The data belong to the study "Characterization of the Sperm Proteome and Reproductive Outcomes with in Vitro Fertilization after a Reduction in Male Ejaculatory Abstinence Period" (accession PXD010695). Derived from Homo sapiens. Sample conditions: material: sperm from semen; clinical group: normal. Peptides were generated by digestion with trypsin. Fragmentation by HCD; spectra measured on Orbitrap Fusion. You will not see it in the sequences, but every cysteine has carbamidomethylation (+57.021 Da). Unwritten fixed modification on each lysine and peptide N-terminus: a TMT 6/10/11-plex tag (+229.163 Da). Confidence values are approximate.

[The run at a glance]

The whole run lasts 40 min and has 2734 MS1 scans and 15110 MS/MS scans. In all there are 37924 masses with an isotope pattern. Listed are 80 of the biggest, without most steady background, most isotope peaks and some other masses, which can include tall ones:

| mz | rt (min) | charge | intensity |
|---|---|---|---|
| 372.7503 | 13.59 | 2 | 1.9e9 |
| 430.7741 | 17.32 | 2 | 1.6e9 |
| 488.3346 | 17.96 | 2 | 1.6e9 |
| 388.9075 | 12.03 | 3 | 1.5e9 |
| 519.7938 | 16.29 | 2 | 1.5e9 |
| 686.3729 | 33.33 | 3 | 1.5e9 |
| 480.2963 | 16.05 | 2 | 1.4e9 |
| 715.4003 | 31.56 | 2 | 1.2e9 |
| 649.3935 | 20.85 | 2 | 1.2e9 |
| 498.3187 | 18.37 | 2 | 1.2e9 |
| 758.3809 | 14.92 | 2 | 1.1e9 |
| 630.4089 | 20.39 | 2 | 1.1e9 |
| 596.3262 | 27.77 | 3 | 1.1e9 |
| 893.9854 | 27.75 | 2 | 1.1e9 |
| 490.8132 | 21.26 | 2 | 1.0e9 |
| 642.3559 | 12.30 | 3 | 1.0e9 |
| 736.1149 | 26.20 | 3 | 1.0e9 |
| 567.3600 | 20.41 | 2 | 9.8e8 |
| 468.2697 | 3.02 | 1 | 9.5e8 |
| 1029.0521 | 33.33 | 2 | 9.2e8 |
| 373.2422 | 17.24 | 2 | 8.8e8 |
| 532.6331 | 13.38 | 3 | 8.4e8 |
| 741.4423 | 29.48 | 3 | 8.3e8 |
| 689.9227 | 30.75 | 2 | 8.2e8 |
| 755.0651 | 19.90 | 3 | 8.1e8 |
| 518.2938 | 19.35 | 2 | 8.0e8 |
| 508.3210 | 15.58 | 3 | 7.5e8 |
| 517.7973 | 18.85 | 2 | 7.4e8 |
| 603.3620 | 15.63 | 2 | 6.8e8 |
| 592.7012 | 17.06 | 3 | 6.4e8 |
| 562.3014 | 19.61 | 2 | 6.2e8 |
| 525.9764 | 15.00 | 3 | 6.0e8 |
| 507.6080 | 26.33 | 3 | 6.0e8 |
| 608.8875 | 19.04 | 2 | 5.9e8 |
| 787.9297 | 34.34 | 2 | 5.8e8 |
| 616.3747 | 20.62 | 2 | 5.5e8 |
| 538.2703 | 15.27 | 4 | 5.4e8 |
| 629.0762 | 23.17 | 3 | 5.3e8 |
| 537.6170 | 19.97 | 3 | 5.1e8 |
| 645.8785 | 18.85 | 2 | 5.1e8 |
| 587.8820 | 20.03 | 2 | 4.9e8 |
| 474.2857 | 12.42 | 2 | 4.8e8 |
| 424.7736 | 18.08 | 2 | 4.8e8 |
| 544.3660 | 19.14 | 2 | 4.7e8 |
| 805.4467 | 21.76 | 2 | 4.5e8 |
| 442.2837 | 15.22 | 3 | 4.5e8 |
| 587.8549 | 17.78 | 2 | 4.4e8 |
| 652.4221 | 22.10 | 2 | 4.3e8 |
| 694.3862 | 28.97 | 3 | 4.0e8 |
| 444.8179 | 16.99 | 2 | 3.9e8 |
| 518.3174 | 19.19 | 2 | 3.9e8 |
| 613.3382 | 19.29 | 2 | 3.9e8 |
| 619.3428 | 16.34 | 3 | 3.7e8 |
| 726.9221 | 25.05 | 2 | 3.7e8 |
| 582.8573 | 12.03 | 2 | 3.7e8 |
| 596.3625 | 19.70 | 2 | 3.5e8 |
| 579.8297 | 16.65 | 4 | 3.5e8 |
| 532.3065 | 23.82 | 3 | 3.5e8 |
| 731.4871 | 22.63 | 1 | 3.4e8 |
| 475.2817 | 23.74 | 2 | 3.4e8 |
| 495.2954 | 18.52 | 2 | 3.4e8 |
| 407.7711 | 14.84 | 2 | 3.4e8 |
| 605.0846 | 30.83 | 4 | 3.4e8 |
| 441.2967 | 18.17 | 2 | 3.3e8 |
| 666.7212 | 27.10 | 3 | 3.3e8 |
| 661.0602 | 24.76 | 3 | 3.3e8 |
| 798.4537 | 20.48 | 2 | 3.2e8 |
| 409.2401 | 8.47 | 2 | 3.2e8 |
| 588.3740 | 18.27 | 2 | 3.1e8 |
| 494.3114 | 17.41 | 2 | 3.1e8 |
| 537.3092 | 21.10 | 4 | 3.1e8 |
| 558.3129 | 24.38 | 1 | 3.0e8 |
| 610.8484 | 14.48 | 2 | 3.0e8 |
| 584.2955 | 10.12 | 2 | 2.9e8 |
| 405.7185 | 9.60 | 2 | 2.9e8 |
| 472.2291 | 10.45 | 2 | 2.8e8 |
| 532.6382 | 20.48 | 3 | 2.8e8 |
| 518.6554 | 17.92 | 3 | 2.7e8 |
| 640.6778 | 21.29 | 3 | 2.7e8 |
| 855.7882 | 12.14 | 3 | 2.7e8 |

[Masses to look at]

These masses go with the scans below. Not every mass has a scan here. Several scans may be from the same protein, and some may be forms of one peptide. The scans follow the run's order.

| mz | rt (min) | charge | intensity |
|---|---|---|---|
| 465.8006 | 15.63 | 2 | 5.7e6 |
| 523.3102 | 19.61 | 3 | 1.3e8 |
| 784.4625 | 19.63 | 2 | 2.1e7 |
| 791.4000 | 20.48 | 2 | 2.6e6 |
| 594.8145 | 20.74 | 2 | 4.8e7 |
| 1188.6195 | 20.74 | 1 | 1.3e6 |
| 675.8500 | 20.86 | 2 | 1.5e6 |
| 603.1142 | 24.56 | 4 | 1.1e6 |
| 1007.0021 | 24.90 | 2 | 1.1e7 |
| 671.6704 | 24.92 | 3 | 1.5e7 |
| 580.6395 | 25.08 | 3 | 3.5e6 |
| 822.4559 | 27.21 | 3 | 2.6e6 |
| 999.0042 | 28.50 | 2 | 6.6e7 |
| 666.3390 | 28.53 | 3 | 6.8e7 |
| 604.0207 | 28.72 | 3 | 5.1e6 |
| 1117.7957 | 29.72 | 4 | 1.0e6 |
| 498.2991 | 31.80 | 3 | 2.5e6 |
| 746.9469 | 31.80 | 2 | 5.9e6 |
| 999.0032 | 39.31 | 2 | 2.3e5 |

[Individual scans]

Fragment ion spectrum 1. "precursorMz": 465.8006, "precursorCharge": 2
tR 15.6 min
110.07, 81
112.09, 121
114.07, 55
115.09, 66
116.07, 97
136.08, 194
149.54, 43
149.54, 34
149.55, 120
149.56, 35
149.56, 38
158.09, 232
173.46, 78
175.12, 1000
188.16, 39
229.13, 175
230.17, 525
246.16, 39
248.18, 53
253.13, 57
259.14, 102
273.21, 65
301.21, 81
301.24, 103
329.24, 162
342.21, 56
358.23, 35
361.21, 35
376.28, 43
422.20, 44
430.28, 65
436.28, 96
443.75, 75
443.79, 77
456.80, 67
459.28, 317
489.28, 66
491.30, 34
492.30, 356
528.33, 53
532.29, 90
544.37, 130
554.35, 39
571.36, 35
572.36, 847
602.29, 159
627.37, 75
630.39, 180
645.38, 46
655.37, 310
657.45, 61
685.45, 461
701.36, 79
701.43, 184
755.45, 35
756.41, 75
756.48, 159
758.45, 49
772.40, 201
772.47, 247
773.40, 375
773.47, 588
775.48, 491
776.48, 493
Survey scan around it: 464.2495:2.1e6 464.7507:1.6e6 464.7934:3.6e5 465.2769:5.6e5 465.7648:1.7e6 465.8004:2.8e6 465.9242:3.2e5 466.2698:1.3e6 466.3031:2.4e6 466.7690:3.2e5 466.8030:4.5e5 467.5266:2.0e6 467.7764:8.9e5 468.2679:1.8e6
Annotation: 175.12 y1 +R, 246.16 y2 +A, 630.39 y6, 301.21 b1 +A, 358.23 b2 +G, 459.28 b3 +T, 572.36 b4 +I, 685.45 b5 +I, 756.48 b6 +A, 158.09 y1-NH3, 229.13 y2-NH3, 342.21 y3-NH3, 554.35 b4-H2O, 273.21 a1, 544.37 a4, 657.45 a5, 456.80 p-H2O^2+, 112.09 Imm-R-NH3, 230.17 intact tag
Possible identities: {"AGTIIAR": "99%"}

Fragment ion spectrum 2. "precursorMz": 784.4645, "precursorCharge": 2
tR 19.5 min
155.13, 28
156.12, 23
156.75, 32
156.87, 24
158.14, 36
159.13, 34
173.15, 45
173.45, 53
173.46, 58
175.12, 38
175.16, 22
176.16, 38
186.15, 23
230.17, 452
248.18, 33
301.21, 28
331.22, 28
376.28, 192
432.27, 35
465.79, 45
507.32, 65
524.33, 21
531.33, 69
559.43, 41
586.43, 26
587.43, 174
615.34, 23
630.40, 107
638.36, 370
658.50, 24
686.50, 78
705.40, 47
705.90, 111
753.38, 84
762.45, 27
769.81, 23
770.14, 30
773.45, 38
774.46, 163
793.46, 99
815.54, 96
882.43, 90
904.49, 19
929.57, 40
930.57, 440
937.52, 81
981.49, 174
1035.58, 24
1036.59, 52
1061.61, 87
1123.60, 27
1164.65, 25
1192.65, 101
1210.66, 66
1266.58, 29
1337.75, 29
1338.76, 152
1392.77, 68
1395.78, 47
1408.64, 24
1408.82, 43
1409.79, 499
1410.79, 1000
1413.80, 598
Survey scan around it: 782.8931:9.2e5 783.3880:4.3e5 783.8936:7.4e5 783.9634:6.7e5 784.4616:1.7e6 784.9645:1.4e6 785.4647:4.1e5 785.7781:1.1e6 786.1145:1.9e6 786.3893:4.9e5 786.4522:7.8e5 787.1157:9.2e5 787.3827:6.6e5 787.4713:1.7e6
Annotation: 376.28 y1 +K, 507.32 y2 +M, 638.36 y3 +M, 753.38 y4 +D, 882.43 y5 +E, 981.49 y6 +V, 587.43 b1 +K, 686.50 b2 +V, 815.54 b3 +E, 930.57 b4 +D, 465.79 b4^2+, 1061.61 b5 +M, 1192.65 b6 +M, 559.43 a1, 658.50 a2, 1164.65 a6, 230.17 intact tag
Possible identities: {"KVEDMMK": "99%"}

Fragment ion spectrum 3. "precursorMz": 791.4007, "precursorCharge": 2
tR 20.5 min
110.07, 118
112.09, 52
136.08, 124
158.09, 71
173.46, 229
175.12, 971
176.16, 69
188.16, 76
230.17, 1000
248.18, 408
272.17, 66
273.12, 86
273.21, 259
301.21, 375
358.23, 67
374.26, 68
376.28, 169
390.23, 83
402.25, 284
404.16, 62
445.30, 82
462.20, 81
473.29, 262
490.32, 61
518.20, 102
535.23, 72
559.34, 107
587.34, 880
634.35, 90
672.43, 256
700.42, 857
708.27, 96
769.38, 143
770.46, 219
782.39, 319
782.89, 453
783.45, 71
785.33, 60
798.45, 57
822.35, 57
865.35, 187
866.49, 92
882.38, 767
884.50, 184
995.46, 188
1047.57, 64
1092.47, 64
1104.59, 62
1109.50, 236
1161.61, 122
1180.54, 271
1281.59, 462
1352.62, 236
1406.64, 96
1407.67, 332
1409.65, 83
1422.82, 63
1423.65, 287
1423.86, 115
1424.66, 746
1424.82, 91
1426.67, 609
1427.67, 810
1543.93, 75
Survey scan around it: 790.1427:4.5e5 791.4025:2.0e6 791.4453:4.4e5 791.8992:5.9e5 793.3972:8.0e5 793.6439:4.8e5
Annotation: 175.12 y1 +R, 535.23 y4 +NMD, 785.33 y6 +SY, 882.38 y7 +P, 995.46 y8 +L, 1109.50 y9 +N, 1180.54 y10 +A, 1281.59 y11 +T, 301.21 b1 +A, 402.25 b2 +T, 473.29 b3 +A, 587.34 b4 +N, 700.42 b5 +L, 884.50 b7 +PS, 1047.57 b8 +Y, 1161.61 b9 +N, 1407.67 b11 +MD, 158.09 y1-NH3, 273.12 y2-NH3, 404.16 y3-NH3, 518.20 y4-NH3, 865.35 y7-NH3, 1092.47 y9-NH3, 866.49 b7-H2O, 273.21 a1, 374.26 a2, 445.30 a3, 559.34 a4, 672.43 a5, 782.39 p-H2O^2+, 782.89 p-NH3^2+, 462.20 internal PSYN, 708.27 internal PSYNMD, 112.09 Imm-R-NH3, 136.08 Imm-Y, 230.17 intact tag
Possible identities: {"ATANLPSYNMDR": "99%"}

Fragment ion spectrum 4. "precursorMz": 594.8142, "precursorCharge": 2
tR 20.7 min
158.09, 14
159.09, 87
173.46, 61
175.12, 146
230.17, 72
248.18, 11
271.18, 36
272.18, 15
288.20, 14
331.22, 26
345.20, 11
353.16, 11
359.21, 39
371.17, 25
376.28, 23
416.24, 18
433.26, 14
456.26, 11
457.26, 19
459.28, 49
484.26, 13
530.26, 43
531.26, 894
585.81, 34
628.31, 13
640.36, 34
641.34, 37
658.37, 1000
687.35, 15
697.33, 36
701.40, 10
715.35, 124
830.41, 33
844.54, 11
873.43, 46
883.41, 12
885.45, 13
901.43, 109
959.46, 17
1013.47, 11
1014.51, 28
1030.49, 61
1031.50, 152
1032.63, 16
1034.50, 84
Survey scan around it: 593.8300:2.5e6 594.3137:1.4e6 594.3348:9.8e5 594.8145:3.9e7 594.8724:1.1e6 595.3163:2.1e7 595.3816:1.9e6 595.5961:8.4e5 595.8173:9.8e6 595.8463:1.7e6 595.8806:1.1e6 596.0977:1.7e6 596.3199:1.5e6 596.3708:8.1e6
Annotation: 175.12 y1 +R, 288.20 y2 +I, 658.37 y5 +PSW, 830.41 y7 +GD, 359.21 b1 +E, 416.24 b2 +G, 531.26 b3 +D, 628.31 b4 +P, 715.35 b5 +S, 901.43 b6 +W, 1014.51 b7 +I, 158.09 y1-NH3, 271.18 y2-NH3, 457.26 y3-NH3, 640.36 y5-H2O, 641.34 y5-NH3, 697.33 b5-H2O, 883.41 b6-H2O, 331.22 a1, 687.35 a5, 873.43 a6, 585.81 p-H2O^2+, 353.16 internal PSW-H2O, 371.17 internal PSW, 484.26 internal PSWI, 159.09 Imm-W, 230.17 intact tag
Possible identities: {"EGDPSWIR": "99%"}

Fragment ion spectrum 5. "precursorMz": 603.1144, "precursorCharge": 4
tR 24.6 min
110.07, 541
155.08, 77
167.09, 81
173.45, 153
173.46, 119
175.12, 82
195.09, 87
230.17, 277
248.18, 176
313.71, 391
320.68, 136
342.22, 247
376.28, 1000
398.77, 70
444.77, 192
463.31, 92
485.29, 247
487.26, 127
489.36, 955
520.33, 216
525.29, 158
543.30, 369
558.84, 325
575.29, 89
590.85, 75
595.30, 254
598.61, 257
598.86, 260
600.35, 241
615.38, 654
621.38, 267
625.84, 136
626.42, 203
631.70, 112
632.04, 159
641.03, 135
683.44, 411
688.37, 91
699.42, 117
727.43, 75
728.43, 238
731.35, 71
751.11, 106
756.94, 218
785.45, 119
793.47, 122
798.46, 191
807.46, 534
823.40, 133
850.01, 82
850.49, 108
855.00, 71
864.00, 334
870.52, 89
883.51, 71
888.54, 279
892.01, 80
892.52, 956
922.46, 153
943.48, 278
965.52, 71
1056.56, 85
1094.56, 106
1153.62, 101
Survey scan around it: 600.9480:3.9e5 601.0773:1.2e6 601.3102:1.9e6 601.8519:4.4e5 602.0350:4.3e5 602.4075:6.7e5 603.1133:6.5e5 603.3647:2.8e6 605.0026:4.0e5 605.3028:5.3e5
Annotation: 376.28 y1 +K, 489.36 y2 +I, 626.42 y3 +H, 313.71 y3^2+, 683.44 y4 +G, 342.22 y4^2+, 398.77 y5^2+ +L, 590.85 y9^2+, 575.29 b3 +DTE, 688.37 b4 +L, 558.84 b6^2+ +AK, 615.38 b7^2+ +L, 728.43 b9^2+ +PE, 756.94 b10^2+ +G, 807.46 b11^2+ +T, 864.00 b12^2+ +L, 892.52 b13^2+ +G, 641.03 b14^3+ +H, 798.46 b11-H2O^2+, 855.00 b12-H2O^2+, 883.51 b13-H2O^2+, 598.61 p-H2O^4+, 598.86 p-NH3^4+, 167.09 internal GH-CO, 195.09 internal GH, 110.07 Imm-H, 230.17 intact tag
Possible identities: {"DTELAKLPEGTLGHIK": "99%"}

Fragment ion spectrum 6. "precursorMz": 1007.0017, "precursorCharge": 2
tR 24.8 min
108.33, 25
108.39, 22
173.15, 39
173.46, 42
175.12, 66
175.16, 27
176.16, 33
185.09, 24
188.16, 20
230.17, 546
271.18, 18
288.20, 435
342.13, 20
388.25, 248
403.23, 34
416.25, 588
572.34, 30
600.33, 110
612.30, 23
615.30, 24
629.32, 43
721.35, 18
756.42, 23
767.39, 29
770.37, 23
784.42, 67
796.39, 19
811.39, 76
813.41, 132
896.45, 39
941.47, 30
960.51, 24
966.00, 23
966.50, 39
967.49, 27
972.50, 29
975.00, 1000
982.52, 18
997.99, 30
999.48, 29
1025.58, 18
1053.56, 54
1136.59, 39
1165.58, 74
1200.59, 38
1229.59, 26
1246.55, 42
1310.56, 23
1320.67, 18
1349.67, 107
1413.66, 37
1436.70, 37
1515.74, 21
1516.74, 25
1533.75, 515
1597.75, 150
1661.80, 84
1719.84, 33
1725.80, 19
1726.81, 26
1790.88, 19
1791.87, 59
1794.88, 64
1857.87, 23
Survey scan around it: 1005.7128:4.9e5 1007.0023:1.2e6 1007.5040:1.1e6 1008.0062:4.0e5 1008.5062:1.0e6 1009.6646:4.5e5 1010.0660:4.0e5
Annotation: 175.12 y1 +R, 288.20 y2 +L, 403.23 y3 +D, 629.32 y5 +PE, 813.41 y7 +PS, 1229.59 y11, 615.30 y11^2+, 1413.66 y13 +PS, 1597.75 y15 +PS, 416.25 b1 +W, 600.33 b3 +PS, 784.42 b5 +PS, 982.52 b7 +PT, 1053.56 b8 +A, 1200.59 b9 +M(+15.99), 1725.80 b14, 271.18 y2-NH3, 612.30 y5-NH3, 796.39 y7-NH3, 896.45 y8-CH4SO, 967.49 y9-CH4SO, 1165.58 y11-CH4SO, 1349.67 y13-CH4SO, 1436.70 y14-CH4SO, 1533.75 y15-CH4SO, 1136.59 b9-CH4SO, 1320.67 b11-CH4SO, 1661.80 b14-CH4SO, 388.25 a1, 572.34 a3, 756.42 a5, 975.00 p-CH4SO^2+, 997.99 p-H2O^2+, 342.13 internal PED, 230.17 intact tag, 1726.81 b14 iso1
Possible identities: {"WPSPSPTAM(+15.99)PSPEDLR": "99%"}

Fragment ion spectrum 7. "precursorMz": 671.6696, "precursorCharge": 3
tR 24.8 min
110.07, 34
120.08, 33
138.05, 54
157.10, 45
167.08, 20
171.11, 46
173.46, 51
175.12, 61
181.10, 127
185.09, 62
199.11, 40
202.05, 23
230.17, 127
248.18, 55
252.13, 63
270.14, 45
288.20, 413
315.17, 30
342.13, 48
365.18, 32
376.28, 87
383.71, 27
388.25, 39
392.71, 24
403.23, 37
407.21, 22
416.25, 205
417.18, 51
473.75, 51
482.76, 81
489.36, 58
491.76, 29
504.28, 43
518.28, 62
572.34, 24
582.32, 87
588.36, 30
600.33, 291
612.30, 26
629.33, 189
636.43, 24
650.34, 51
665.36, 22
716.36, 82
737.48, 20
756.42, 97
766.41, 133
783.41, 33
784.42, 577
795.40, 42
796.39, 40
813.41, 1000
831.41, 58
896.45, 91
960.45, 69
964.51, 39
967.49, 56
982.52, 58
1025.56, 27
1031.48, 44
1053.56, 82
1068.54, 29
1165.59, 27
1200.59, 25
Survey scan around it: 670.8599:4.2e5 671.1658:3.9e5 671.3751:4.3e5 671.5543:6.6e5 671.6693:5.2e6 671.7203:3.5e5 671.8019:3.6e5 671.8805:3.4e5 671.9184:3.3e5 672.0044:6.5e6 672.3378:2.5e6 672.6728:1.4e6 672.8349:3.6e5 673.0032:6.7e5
Same neutral mass as scan 6, in a different charge state and at about the same time. The peaks in common include that scan's b7, b8, b9, y1, y2, y3, y5 and y7.
Annotation: 175.12 y1 +R, 288.20 y2 +L, 403.23 y3 +D, 629.33 y5 +PE, 315.17 y5^2+, 716.36 y6 +S, 813.41 y7 +P, 407.21 y7^2+, 960.45 y8 +M(+15.99), 1031.48 y9 +A, 416.25 b1 +W, 600.33 b3 +PS, 784.42 b5 +PS, 982.52 b7 +PT, 1053.56 b8 +A, 1200.59 b9 +M(+15.99), 612.30 y5-NH3, 795.40 y7-H2O, 896.45 y8-CH4SO, 967.49 y9-CH4SO, 1068.54 y10-CH4SO, 1165.59 y11-CH4SO, 582.32 b3-H2O, 766.41 b5-H2O, 964.51 b7-H2O, 388.25 a1, 572.34 a3, 756.42 a5, 1025.56 a8, 650.34 p-CH4SO^3+, 157.10 internal PS-CO, 167.08 internal PS-H2O, 171.11 internal PT-CO, 181.10 internal PT-H2O, 185.09 internal PS, 199.11 internal PT, 252.13 internal PTA-H2O, 270.14 internal PTA, 342.13 internal PED, 417.18 internal PTAM(+15.99), 230.17 intact tag
Possible identities: {"WPSPSPTAM(+15.99)PSPEDLR": "99%"}

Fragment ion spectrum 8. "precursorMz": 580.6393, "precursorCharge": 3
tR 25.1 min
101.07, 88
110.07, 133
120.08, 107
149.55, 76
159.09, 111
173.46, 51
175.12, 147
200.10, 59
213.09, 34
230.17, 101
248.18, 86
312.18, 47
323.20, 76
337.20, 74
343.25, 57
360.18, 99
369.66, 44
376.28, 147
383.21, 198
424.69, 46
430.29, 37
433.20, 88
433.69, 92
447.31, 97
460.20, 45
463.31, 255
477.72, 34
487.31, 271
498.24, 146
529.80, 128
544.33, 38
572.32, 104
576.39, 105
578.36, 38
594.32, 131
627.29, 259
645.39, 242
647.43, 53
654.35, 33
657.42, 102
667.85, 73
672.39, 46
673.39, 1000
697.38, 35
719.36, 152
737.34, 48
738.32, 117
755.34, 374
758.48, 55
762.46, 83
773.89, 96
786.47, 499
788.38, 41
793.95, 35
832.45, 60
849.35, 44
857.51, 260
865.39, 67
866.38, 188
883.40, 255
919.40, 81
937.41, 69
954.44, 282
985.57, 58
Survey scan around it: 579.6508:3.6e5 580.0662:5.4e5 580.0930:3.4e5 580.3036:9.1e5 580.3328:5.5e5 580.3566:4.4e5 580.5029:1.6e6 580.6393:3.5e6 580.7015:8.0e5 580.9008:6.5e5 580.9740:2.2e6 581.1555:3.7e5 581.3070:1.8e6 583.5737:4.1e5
Annotation: 175.12 y1 +R, 312.18 y2 +H, 383.21 y3 +A, 498.24 y4 +D, 627.29 y5 +E, 755.34 y6 +Q, 883.40 y7 +Q, 954.44 y8 +A, 477.72 y8^2+, 343.25 b1 +L, 430.29 b2 +S, 487.31 b3 +G, 673.39 b4 +W, 786.47 b5 +L, 857.51 b6 +A, 985.57 b7 +Q, 737.34 y6-H2O, 738.32 y6-NH3, 369.66 y6-NH3^2+, 865.39 y7-H2O, 866.38 y7-NH3, 433.20 y7-H2O^2+, 433.69 y7-NH3^2+, 937.41 y8-NH3, 645.39 a4, 758.48 a5, 200.10 internal AQ, 101.07 Imm-Q, 110.07 Imm-H, 159.09 Imm-W, 230.17 intact tag
Possible identities: {"LSGWLAQQEDAHR": "99%"}

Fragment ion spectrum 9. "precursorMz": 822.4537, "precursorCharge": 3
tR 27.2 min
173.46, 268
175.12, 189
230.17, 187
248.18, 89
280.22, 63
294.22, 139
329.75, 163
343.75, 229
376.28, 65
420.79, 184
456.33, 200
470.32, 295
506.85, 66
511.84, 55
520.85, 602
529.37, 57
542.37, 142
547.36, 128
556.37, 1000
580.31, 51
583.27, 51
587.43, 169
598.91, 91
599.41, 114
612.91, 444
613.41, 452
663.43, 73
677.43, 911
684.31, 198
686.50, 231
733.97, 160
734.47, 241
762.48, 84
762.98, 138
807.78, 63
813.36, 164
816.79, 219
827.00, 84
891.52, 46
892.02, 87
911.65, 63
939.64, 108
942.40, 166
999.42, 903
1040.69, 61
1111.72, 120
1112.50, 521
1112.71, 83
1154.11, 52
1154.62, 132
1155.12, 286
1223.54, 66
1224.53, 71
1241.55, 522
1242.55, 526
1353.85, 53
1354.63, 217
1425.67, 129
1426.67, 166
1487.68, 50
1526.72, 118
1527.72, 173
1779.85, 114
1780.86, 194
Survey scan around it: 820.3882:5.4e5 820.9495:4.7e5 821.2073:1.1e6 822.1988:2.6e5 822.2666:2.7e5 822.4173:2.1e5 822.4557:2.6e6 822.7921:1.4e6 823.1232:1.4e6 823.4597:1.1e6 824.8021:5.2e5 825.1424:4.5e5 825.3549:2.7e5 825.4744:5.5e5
Annotation: 175.12 y1 +R, 583.27 y4 +CTF, 684.31 y5 +T, 813.36 y6 +E, 942.40 y7 +E, 999.42 y8 +G, 1112.50 y9 +L, 1241.55 y10 +E, 1354.63 y11 +I, 1425.67 y12 +A, 1526.72 y13 +T, 1779.85 y16 +PGV, 587.43 b1 +K, 294.22 b1^2+, 686.50 b2 +V, 343.75 b2^2+, 420.79 b4^2+ +PG, 939.64 b5 +V, 470.32 b5^2+, 1040.69 b6 +T, 520.85 b6^2+, 1111.72 b7 +A, 556.37 b7^2+, 612.91 b8^2+ +I, 1353.85 b9 +E, 677.43 b9^2+, 733.97 b10^2+ +L, 762.48 b11^2+ +G, 827.00 b12^2+ +E, 891.52 b13^2+ +E, 1223.54 y10-H2O, 511.84 b6-H2O^2+, 547.36 b7-H2O^2+, 911.65 a5, 230.17 intact tag, 613.41 b8^2+ iso1, 734.47 b10^2+ iso1, 762.98 b11^2+ iso1, 892.02 b13^2+ iso1, 1242.55 y10 iso1, 1426.67 y12 iso1, 1527.72 y13 iso1, 1780.86 y16 iso1
Possible identities: {"KVPGVTAIELGEETCTFR": "99%"}

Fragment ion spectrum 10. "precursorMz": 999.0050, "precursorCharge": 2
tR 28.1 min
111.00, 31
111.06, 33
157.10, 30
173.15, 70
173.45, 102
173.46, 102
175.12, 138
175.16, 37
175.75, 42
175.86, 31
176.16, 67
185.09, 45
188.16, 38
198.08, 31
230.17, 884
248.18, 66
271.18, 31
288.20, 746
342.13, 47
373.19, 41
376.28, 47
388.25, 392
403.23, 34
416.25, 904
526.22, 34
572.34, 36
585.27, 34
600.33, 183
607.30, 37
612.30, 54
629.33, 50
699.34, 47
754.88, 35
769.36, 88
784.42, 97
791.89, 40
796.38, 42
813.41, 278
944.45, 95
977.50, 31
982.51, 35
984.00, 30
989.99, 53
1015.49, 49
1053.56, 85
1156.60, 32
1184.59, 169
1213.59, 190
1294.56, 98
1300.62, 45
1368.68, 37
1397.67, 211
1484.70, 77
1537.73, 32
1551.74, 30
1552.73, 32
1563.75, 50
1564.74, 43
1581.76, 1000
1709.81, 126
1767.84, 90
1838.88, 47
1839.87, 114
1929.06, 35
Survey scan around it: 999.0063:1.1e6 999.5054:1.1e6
Relative to scan 7, this peptide measures about 15.99 Da lighter. Shared peaks include scan 7's b5, b7, b8, y1, y2, y3, y5 and y7. Shifted by that mass: scan 7's b9 to 1184.59, y8 to 944.45, y9 to 1015.49.
Annotation: 175.12 y1 +R, 288.20 y2 +L, 403.23 y3 +D, 629.33 y5 +PE, 813.41 y7 +PS, 944.45 y8 +M, 1015.49 y9 +A, 1213.59 y11 +PT, 607.30 y11^2+, 1300.62 y12 +S, 1397.67 y13 +P, 699.34 y13^2+, 1484.70 y14 +S, 1581.76 y15 +P, 416.25 b1 +W, 600.33 b3 +PS, 784.42 b5 +PS, 982.51 b7 +PT, 1053.56 b8 +A, 1184.59 b9 +M, 1368.68 b11 +PS, 1709.81 b14 +PED, 271.18 y2-NH3, 612.30 y5-NH3, 796.38 y7-NH3, 1563.75 y15-H2O, 1564.74 y15-NH3, 388.25 a1, 572.34 a3, 1156.60 a9, 989.99 p-H2O^2+, 157.10 internal PS-CO, 185.09 internal PS, 342.13 internal PED, 526.22 internal PSPED, 585.27 internal PSPTAM, 230.17 intact tag
Possible identities: {"WPSPSPTAMPSPEDLR": "99%"}

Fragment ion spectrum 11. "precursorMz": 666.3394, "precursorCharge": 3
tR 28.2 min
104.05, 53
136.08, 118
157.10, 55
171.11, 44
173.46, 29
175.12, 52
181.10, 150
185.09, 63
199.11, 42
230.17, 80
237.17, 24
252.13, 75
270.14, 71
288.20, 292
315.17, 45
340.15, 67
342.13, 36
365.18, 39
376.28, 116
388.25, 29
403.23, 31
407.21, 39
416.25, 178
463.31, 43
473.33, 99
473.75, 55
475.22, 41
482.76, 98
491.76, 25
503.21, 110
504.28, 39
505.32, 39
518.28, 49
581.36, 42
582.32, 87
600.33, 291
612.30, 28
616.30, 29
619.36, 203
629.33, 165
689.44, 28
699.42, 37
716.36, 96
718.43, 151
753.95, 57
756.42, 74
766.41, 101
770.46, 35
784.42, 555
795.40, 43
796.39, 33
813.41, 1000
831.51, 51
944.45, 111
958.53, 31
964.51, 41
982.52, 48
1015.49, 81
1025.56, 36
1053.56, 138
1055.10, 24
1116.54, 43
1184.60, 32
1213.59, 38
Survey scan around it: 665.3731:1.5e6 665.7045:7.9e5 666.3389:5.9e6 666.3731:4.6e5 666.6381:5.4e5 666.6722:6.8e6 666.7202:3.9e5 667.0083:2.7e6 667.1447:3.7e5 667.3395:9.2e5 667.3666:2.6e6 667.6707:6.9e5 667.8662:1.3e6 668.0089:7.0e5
Same neutral mass as scan 10, in a different charge state and at about the same time. Recurring here: that scan's y1, y2, y3, y5, y7, y8, y9 and y11.
Annotation: 175.12 y1 +R, 288.20 y2 +L, 403.23 y3 +D, 629.33 y5 +PE, 315.17 y5^2+, 716.36 y6 +S, 813.41 y7 +P, 407.21 y7^2+, 944.45 y8 +M, 1015.49 y9 +A, 1116.54 y10 +T, 1213.59 y11 +P, 416.25 b1 +W, 600.33 b3 +PS, 784.42 b5 +PS, 982.52 b7 +PT, 1053.56 b8 +A, 1184.60 b9 +M, 612.30 y5-NH3, 795.40 y7-H2O, 582.32 b3-H2O, 766.41 b5-H2O, 964.51 b7-H2O, 388.25 a1, 756.42 a5, 1025.56 a8, 157.10 internal PS-CO, 171.11 internal PT-CO, 181.10 internal PT-H2O, 185.09 internal PS, 199.11 internal PT, 252.13 internal PTA-H2O, 270.14 internal PTA, 342.13 internal PED, 104.05 Imm-M, 230.17 intact tag
Possible identities: {"WPSPSPTAMPSPEDLR": "99%"}

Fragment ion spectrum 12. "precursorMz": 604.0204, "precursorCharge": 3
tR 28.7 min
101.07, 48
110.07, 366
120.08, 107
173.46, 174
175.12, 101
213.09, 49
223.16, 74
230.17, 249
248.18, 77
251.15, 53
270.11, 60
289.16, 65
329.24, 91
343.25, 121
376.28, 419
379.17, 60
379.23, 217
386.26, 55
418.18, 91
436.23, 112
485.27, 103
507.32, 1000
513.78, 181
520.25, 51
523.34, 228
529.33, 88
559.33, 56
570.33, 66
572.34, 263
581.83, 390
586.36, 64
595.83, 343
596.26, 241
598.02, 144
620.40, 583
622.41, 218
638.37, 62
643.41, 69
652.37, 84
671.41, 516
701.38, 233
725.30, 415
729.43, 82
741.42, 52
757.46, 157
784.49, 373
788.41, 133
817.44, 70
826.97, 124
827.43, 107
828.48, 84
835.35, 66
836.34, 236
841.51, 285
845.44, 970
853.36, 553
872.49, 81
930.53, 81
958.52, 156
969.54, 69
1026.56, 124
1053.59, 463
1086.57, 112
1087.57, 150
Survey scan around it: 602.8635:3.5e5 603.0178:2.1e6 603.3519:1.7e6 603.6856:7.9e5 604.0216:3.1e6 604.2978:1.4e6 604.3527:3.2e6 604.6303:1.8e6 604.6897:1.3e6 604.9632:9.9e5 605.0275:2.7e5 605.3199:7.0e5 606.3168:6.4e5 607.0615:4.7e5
Annotation: 376.28 y1 +K, 507.32 y2 +M, 620.40 y3 +I, 757.46 y4 +H, 379.23 y4^2+, 872.49 y5 +D, 969.54 y6 +P, 485.27 y6^2+, 1026.56 y7 +G, 513.78 y7^2+, 570.33 y8^2+ +L, 329.24 b1 +V, 386.26 b2 +G, 572.34 b3 +W, 671.41 b4 +V, 784.49 b5 +L, 841.51 b6 +G, 1053.59 b8 +PD, 595.83 b9^2+ +H, 652.37 b10^2+ +I, 643.41 a4, 598.02 p-H2O^3+, 213.09 internal PD, 223.16 internal HI-CO, 251.15 internal HI, 270.11 internal GPD, 110.07 Imm-H, 230.17 intact tag
Possible identities: {"VGWVLGPDHIMK": "99%"}

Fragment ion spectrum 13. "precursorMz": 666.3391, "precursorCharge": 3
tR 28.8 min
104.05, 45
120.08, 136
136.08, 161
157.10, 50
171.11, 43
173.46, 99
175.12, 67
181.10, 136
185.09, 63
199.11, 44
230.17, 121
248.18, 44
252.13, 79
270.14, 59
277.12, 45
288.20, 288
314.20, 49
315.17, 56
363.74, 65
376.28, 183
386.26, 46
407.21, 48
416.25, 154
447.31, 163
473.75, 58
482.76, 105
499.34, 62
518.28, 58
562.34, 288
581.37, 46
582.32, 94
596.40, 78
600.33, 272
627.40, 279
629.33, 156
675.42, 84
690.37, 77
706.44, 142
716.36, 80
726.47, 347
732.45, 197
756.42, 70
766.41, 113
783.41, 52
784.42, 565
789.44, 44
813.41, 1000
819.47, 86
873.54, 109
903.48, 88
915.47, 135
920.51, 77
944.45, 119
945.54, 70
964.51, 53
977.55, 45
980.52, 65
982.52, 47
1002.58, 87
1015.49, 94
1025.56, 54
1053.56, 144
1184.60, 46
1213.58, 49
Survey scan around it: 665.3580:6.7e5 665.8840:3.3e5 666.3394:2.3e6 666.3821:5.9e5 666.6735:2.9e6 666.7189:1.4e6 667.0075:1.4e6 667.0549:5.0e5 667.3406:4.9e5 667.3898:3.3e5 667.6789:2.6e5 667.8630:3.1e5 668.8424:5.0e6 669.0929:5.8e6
The same neutral mass as scan 10, in a different charge state. Recurring here: that scan's b9, y1, y2, y5, y7, y8, y9 and y11.
Annotation: 175.12 y1 +R, 288.20 y2 +L, 629.33 y5 +PED, 315.17 y5^2+, 716.36 y6 +S, 813.41 y7 +P, 407.21 y7^2+, 944.45 y8 +M, 1015.49 y9 +A, 1213.58 y11 +PT, 416.25 b1 +W, 600.33 b3 +PS, 784.42 b5 +PS, 982.52 b7 +PT, 1053.56 b8 +A, 1184.60 b9 +M, 582.32 b3-H2O, 766.41 b5-H2O, 964.51 b7-H2O, 756.42 a5, 1025.56 a8, 157.10 internal PS-CO, 171.11 internal PT-CO, 181.10 internal PT-H2O, 185.09 internal PS, 199.11 internal PT, 252.13 internal PTA-H2O, 270.14 internal PTA, 104.05 Imm-M, 230.17 intact tag
Possible identities: {"WPSPSPTAMPSPEDLR": "99%"}

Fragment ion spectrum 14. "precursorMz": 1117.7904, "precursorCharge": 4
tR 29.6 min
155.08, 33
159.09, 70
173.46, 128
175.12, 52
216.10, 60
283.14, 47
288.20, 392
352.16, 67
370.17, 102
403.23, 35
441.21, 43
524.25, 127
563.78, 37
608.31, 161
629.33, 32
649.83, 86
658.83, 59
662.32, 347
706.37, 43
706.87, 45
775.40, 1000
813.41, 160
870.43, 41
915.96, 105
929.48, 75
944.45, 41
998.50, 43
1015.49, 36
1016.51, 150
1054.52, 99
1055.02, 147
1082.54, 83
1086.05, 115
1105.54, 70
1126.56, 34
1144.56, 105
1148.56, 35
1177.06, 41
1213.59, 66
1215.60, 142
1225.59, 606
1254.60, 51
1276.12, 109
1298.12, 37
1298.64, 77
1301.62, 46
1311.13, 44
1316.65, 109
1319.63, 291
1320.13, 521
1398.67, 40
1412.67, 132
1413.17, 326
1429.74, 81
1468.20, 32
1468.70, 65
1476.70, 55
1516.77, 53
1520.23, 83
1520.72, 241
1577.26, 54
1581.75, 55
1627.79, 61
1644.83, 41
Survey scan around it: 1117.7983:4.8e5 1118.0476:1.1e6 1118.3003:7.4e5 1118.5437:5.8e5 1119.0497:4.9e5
Compared with scan 11, the neutral mass is about 2471.14 Da heavier. Recurring here: that scan's y1, y2, y3, y5, y7, y8, y9 and y11.
Annotation: 175.12 y1 +R, 288.20 y2 +L, 403.23 y3 +D, 629.33 y5 +PE, 813.41 y7 +PS, 944.45 y8 +M, 1015.49 y9 +A, 1213.59 y11 +PT, 1581.75 y15, 1054.52 y19^2+, 1148.56 y21^2+ +ST, 1177.06 y22^2+ +G, 1225.59 y23^2+ +P, 1276.12 y24^2+ +T, 1319.63 y25^2+ +S, 1412.67 y26^2+ +W, 1476.70 y27^2+ +Q, 1520.23 y28^2+ +S, 662.32 b4, 775.40 b5 +L, 929.48 b7 +PG, 1016.51 b8 +S, 1144.56 b9 +Q, 1215.60 b10 +A, 1316.65 b11 +T, 1429.74 b12 +L, 1516.77 b13 +S, 1644.83 b14 +Q, 1311.13 y25-NH3^2+, 1468.20 y27-NH3^2+, 998.50 b8-H2O, 1126.56 b9-H2O, 1298.64 b11-H2O, 155.08 internal PG, 216.10 internal SQ, 370.17 internal PGSQ, 441.21 internal PGSQA, 159.09 Imm-W, 1055.02 y19^2+ iso1, 1320.13 y25^2+ iso1, 1413.17 y26^2+ iso1, 1468.70 y27-NH3^2+ iso1, 1520.72 y28^2+ iso1
Possible identities: {"STEDLPGSQATLSQWSTPGSTPSRWPSPSPTAMPSPEDLR": "99%"}

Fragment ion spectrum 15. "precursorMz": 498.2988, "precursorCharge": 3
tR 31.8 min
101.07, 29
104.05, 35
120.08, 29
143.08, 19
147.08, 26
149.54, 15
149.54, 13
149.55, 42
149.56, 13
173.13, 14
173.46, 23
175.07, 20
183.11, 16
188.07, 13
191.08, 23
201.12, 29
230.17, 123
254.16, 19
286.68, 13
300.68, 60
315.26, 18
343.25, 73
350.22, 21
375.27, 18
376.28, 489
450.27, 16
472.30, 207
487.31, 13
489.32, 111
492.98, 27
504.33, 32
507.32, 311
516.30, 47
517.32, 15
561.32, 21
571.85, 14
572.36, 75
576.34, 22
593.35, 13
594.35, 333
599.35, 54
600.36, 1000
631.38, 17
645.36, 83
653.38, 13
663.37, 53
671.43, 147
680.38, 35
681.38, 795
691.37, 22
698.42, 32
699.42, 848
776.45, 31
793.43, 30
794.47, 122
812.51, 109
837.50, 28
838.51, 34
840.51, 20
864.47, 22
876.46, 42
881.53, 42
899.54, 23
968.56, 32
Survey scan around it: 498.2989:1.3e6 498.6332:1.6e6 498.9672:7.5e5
Annotation: 376.28 y1 +K, 507.32 y2 +M, 254.16 y2^2+, 594.35 y3 +S, 681.38 y4 +S, 794.47 y5 +L, 343.25 b1 +L, 472.30 b2 +E, 600.36 b3 +Q, 699.42 b4 +V, 812.51 b5 +L, 899.54 b6 +S, 576.34 y3-H2O, 663.37 y4-H2O, 776.45 y5-H2O, 881.53 b6-H2O, 968.56 b7-H2O, 315.26 a1, 572.36 a3, 671.43 a4, 147.08 internal SS-CO, 173.13 internal LS-CO, 175.07 internal SS, 183.11 internal LS-H2O, 201.12 internal LS, 101.07 Imm-Q, 104.05 Imm-M, 230.17 intact tag
Possible identities: {"LEQVLSSMK": "99%"}

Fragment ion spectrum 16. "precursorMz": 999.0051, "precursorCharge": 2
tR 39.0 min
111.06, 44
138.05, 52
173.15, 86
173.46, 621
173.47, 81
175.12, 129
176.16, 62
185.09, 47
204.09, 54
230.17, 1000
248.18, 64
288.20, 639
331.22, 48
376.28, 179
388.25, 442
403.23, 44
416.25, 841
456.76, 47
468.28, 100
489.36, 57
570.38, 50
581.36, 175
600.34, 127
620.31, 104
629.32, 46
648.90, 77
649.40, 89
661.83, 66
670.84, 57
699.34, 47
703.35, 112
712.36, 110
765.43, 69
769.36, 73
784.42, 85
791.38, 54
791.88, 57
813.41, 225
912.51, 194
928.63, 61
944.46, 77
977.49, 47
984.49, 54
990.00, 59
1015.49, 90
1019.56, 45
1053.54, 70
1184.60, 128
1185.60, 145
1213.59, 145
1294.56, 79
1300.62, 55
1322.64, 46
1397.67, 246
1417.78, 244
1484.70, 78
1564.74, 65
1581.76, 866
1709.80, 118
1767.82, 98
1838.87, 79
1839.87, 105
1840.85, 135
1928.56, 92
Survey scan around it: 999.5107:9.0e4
The same neutral mass as scan 13, at another charge, but 10 min later. Recurring here: that scan's b9, y1, y2, y5, y7, y8, y9 and y11.
Annotation: 175.12 y1 +R, 288.20 y2 +L, 403.23 y3 +D, 629.32 y5 +PE, 813.41 y7 +PS, 944.46 y8 +M, 1015.49 y9 +A, 1213.59 y11 +PT, 1300.62 y12 +S, 1397.67 y13 +P, 699.34 y13^2+, 1484.70 y14 +S, 1581.76 y15 +P, 791.38 y15^2+, 416.25 b1 +W, 600.34 b3 +PS, 784.42 b5 +PS, 1053.54 b8 +PTA, 1184.60 b9 +M, 1709.80 b14, 1564.74 y15-NH3, 388.25 a1, 990.00 p-H2O^2+, 185.09 internal PS, 230.17 intact tag, 791.88 y15^2+ iso1, 1185.60 b9 iso1
Possible identities: {"WPSPSPTAMPSPEDLR": "99%"}

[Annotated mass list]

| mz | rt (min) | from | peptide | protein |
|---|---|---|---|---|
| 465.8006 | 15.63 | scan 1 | AGTIIAR | PNPLA6 |
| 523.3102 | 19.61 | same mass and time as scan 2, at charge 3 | KVEDMMK | EEF2 |
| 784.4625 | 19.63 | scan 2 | KVEDMMK | EEF2 |
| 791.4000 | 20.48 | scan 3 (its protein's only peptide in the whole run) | ATANLPSYNMDR | UBAC1 (rests on one peptide) |
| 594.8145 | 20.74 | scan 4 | EGDPSWIR | SULT2B1 |
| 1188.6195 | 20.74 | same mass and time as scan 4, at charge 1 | EGDPSWIR | SULT2B1 |
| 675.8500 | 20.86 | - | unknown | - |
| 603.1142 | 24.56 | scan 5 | DTELAKLPEGTLGHIK | PNPLA6 |
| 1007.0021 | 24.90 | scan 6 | WPSPSPTAM(+15.99)PSPEDLR | MENT |
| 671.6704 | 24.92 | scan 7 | WPSPSPTAM(+15.99)PSPEDLR | MENT |
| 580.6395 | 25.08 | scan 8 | LSGWLAQQEDAHR | PNPLA6 |
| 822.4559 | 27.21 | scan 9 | KVPGVTAIELGEETCTFR | FXR2 |
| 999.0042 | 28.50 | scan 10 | WPSPSPTAMPSPEDLR | MENT |
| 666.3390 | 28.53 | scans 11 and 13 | WPSPSPTAMPSPEDLR | MENT |
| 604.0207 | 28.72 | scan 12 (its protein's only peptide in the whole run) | VGWVLGPDHIMK | KYAT1 (rests on one peptide) |
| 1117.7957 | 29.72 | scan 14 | STEDLPGSQATLSQWSTPGSTPSRWPSPSPTAMPSPEDLR | MENT |
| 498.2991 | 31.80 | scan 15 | LEQVLSSMK | IDH3B |
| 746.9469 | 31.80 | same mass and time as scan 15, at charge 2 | LEQVLSSMK | IDH3B |
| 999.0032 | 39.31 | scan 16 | WPSPSPTAMPSPEDLR | MENT |

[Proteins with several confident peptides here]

- Scans 1, 5 and 8: 3 peptides of Patatin-like phospholipase domain-containing protein 6 (PNPLA6, Q8IY17). These scans cover residues 535-541, 717-732 and 838-850 of its 1375 residues.
- Scans 6, 7, 10, 11, 13, 14 and 16: 2 peptides of Protein MENT (MENT, Q9BUN1). These scans cover residues 161-200 of its 341 residues.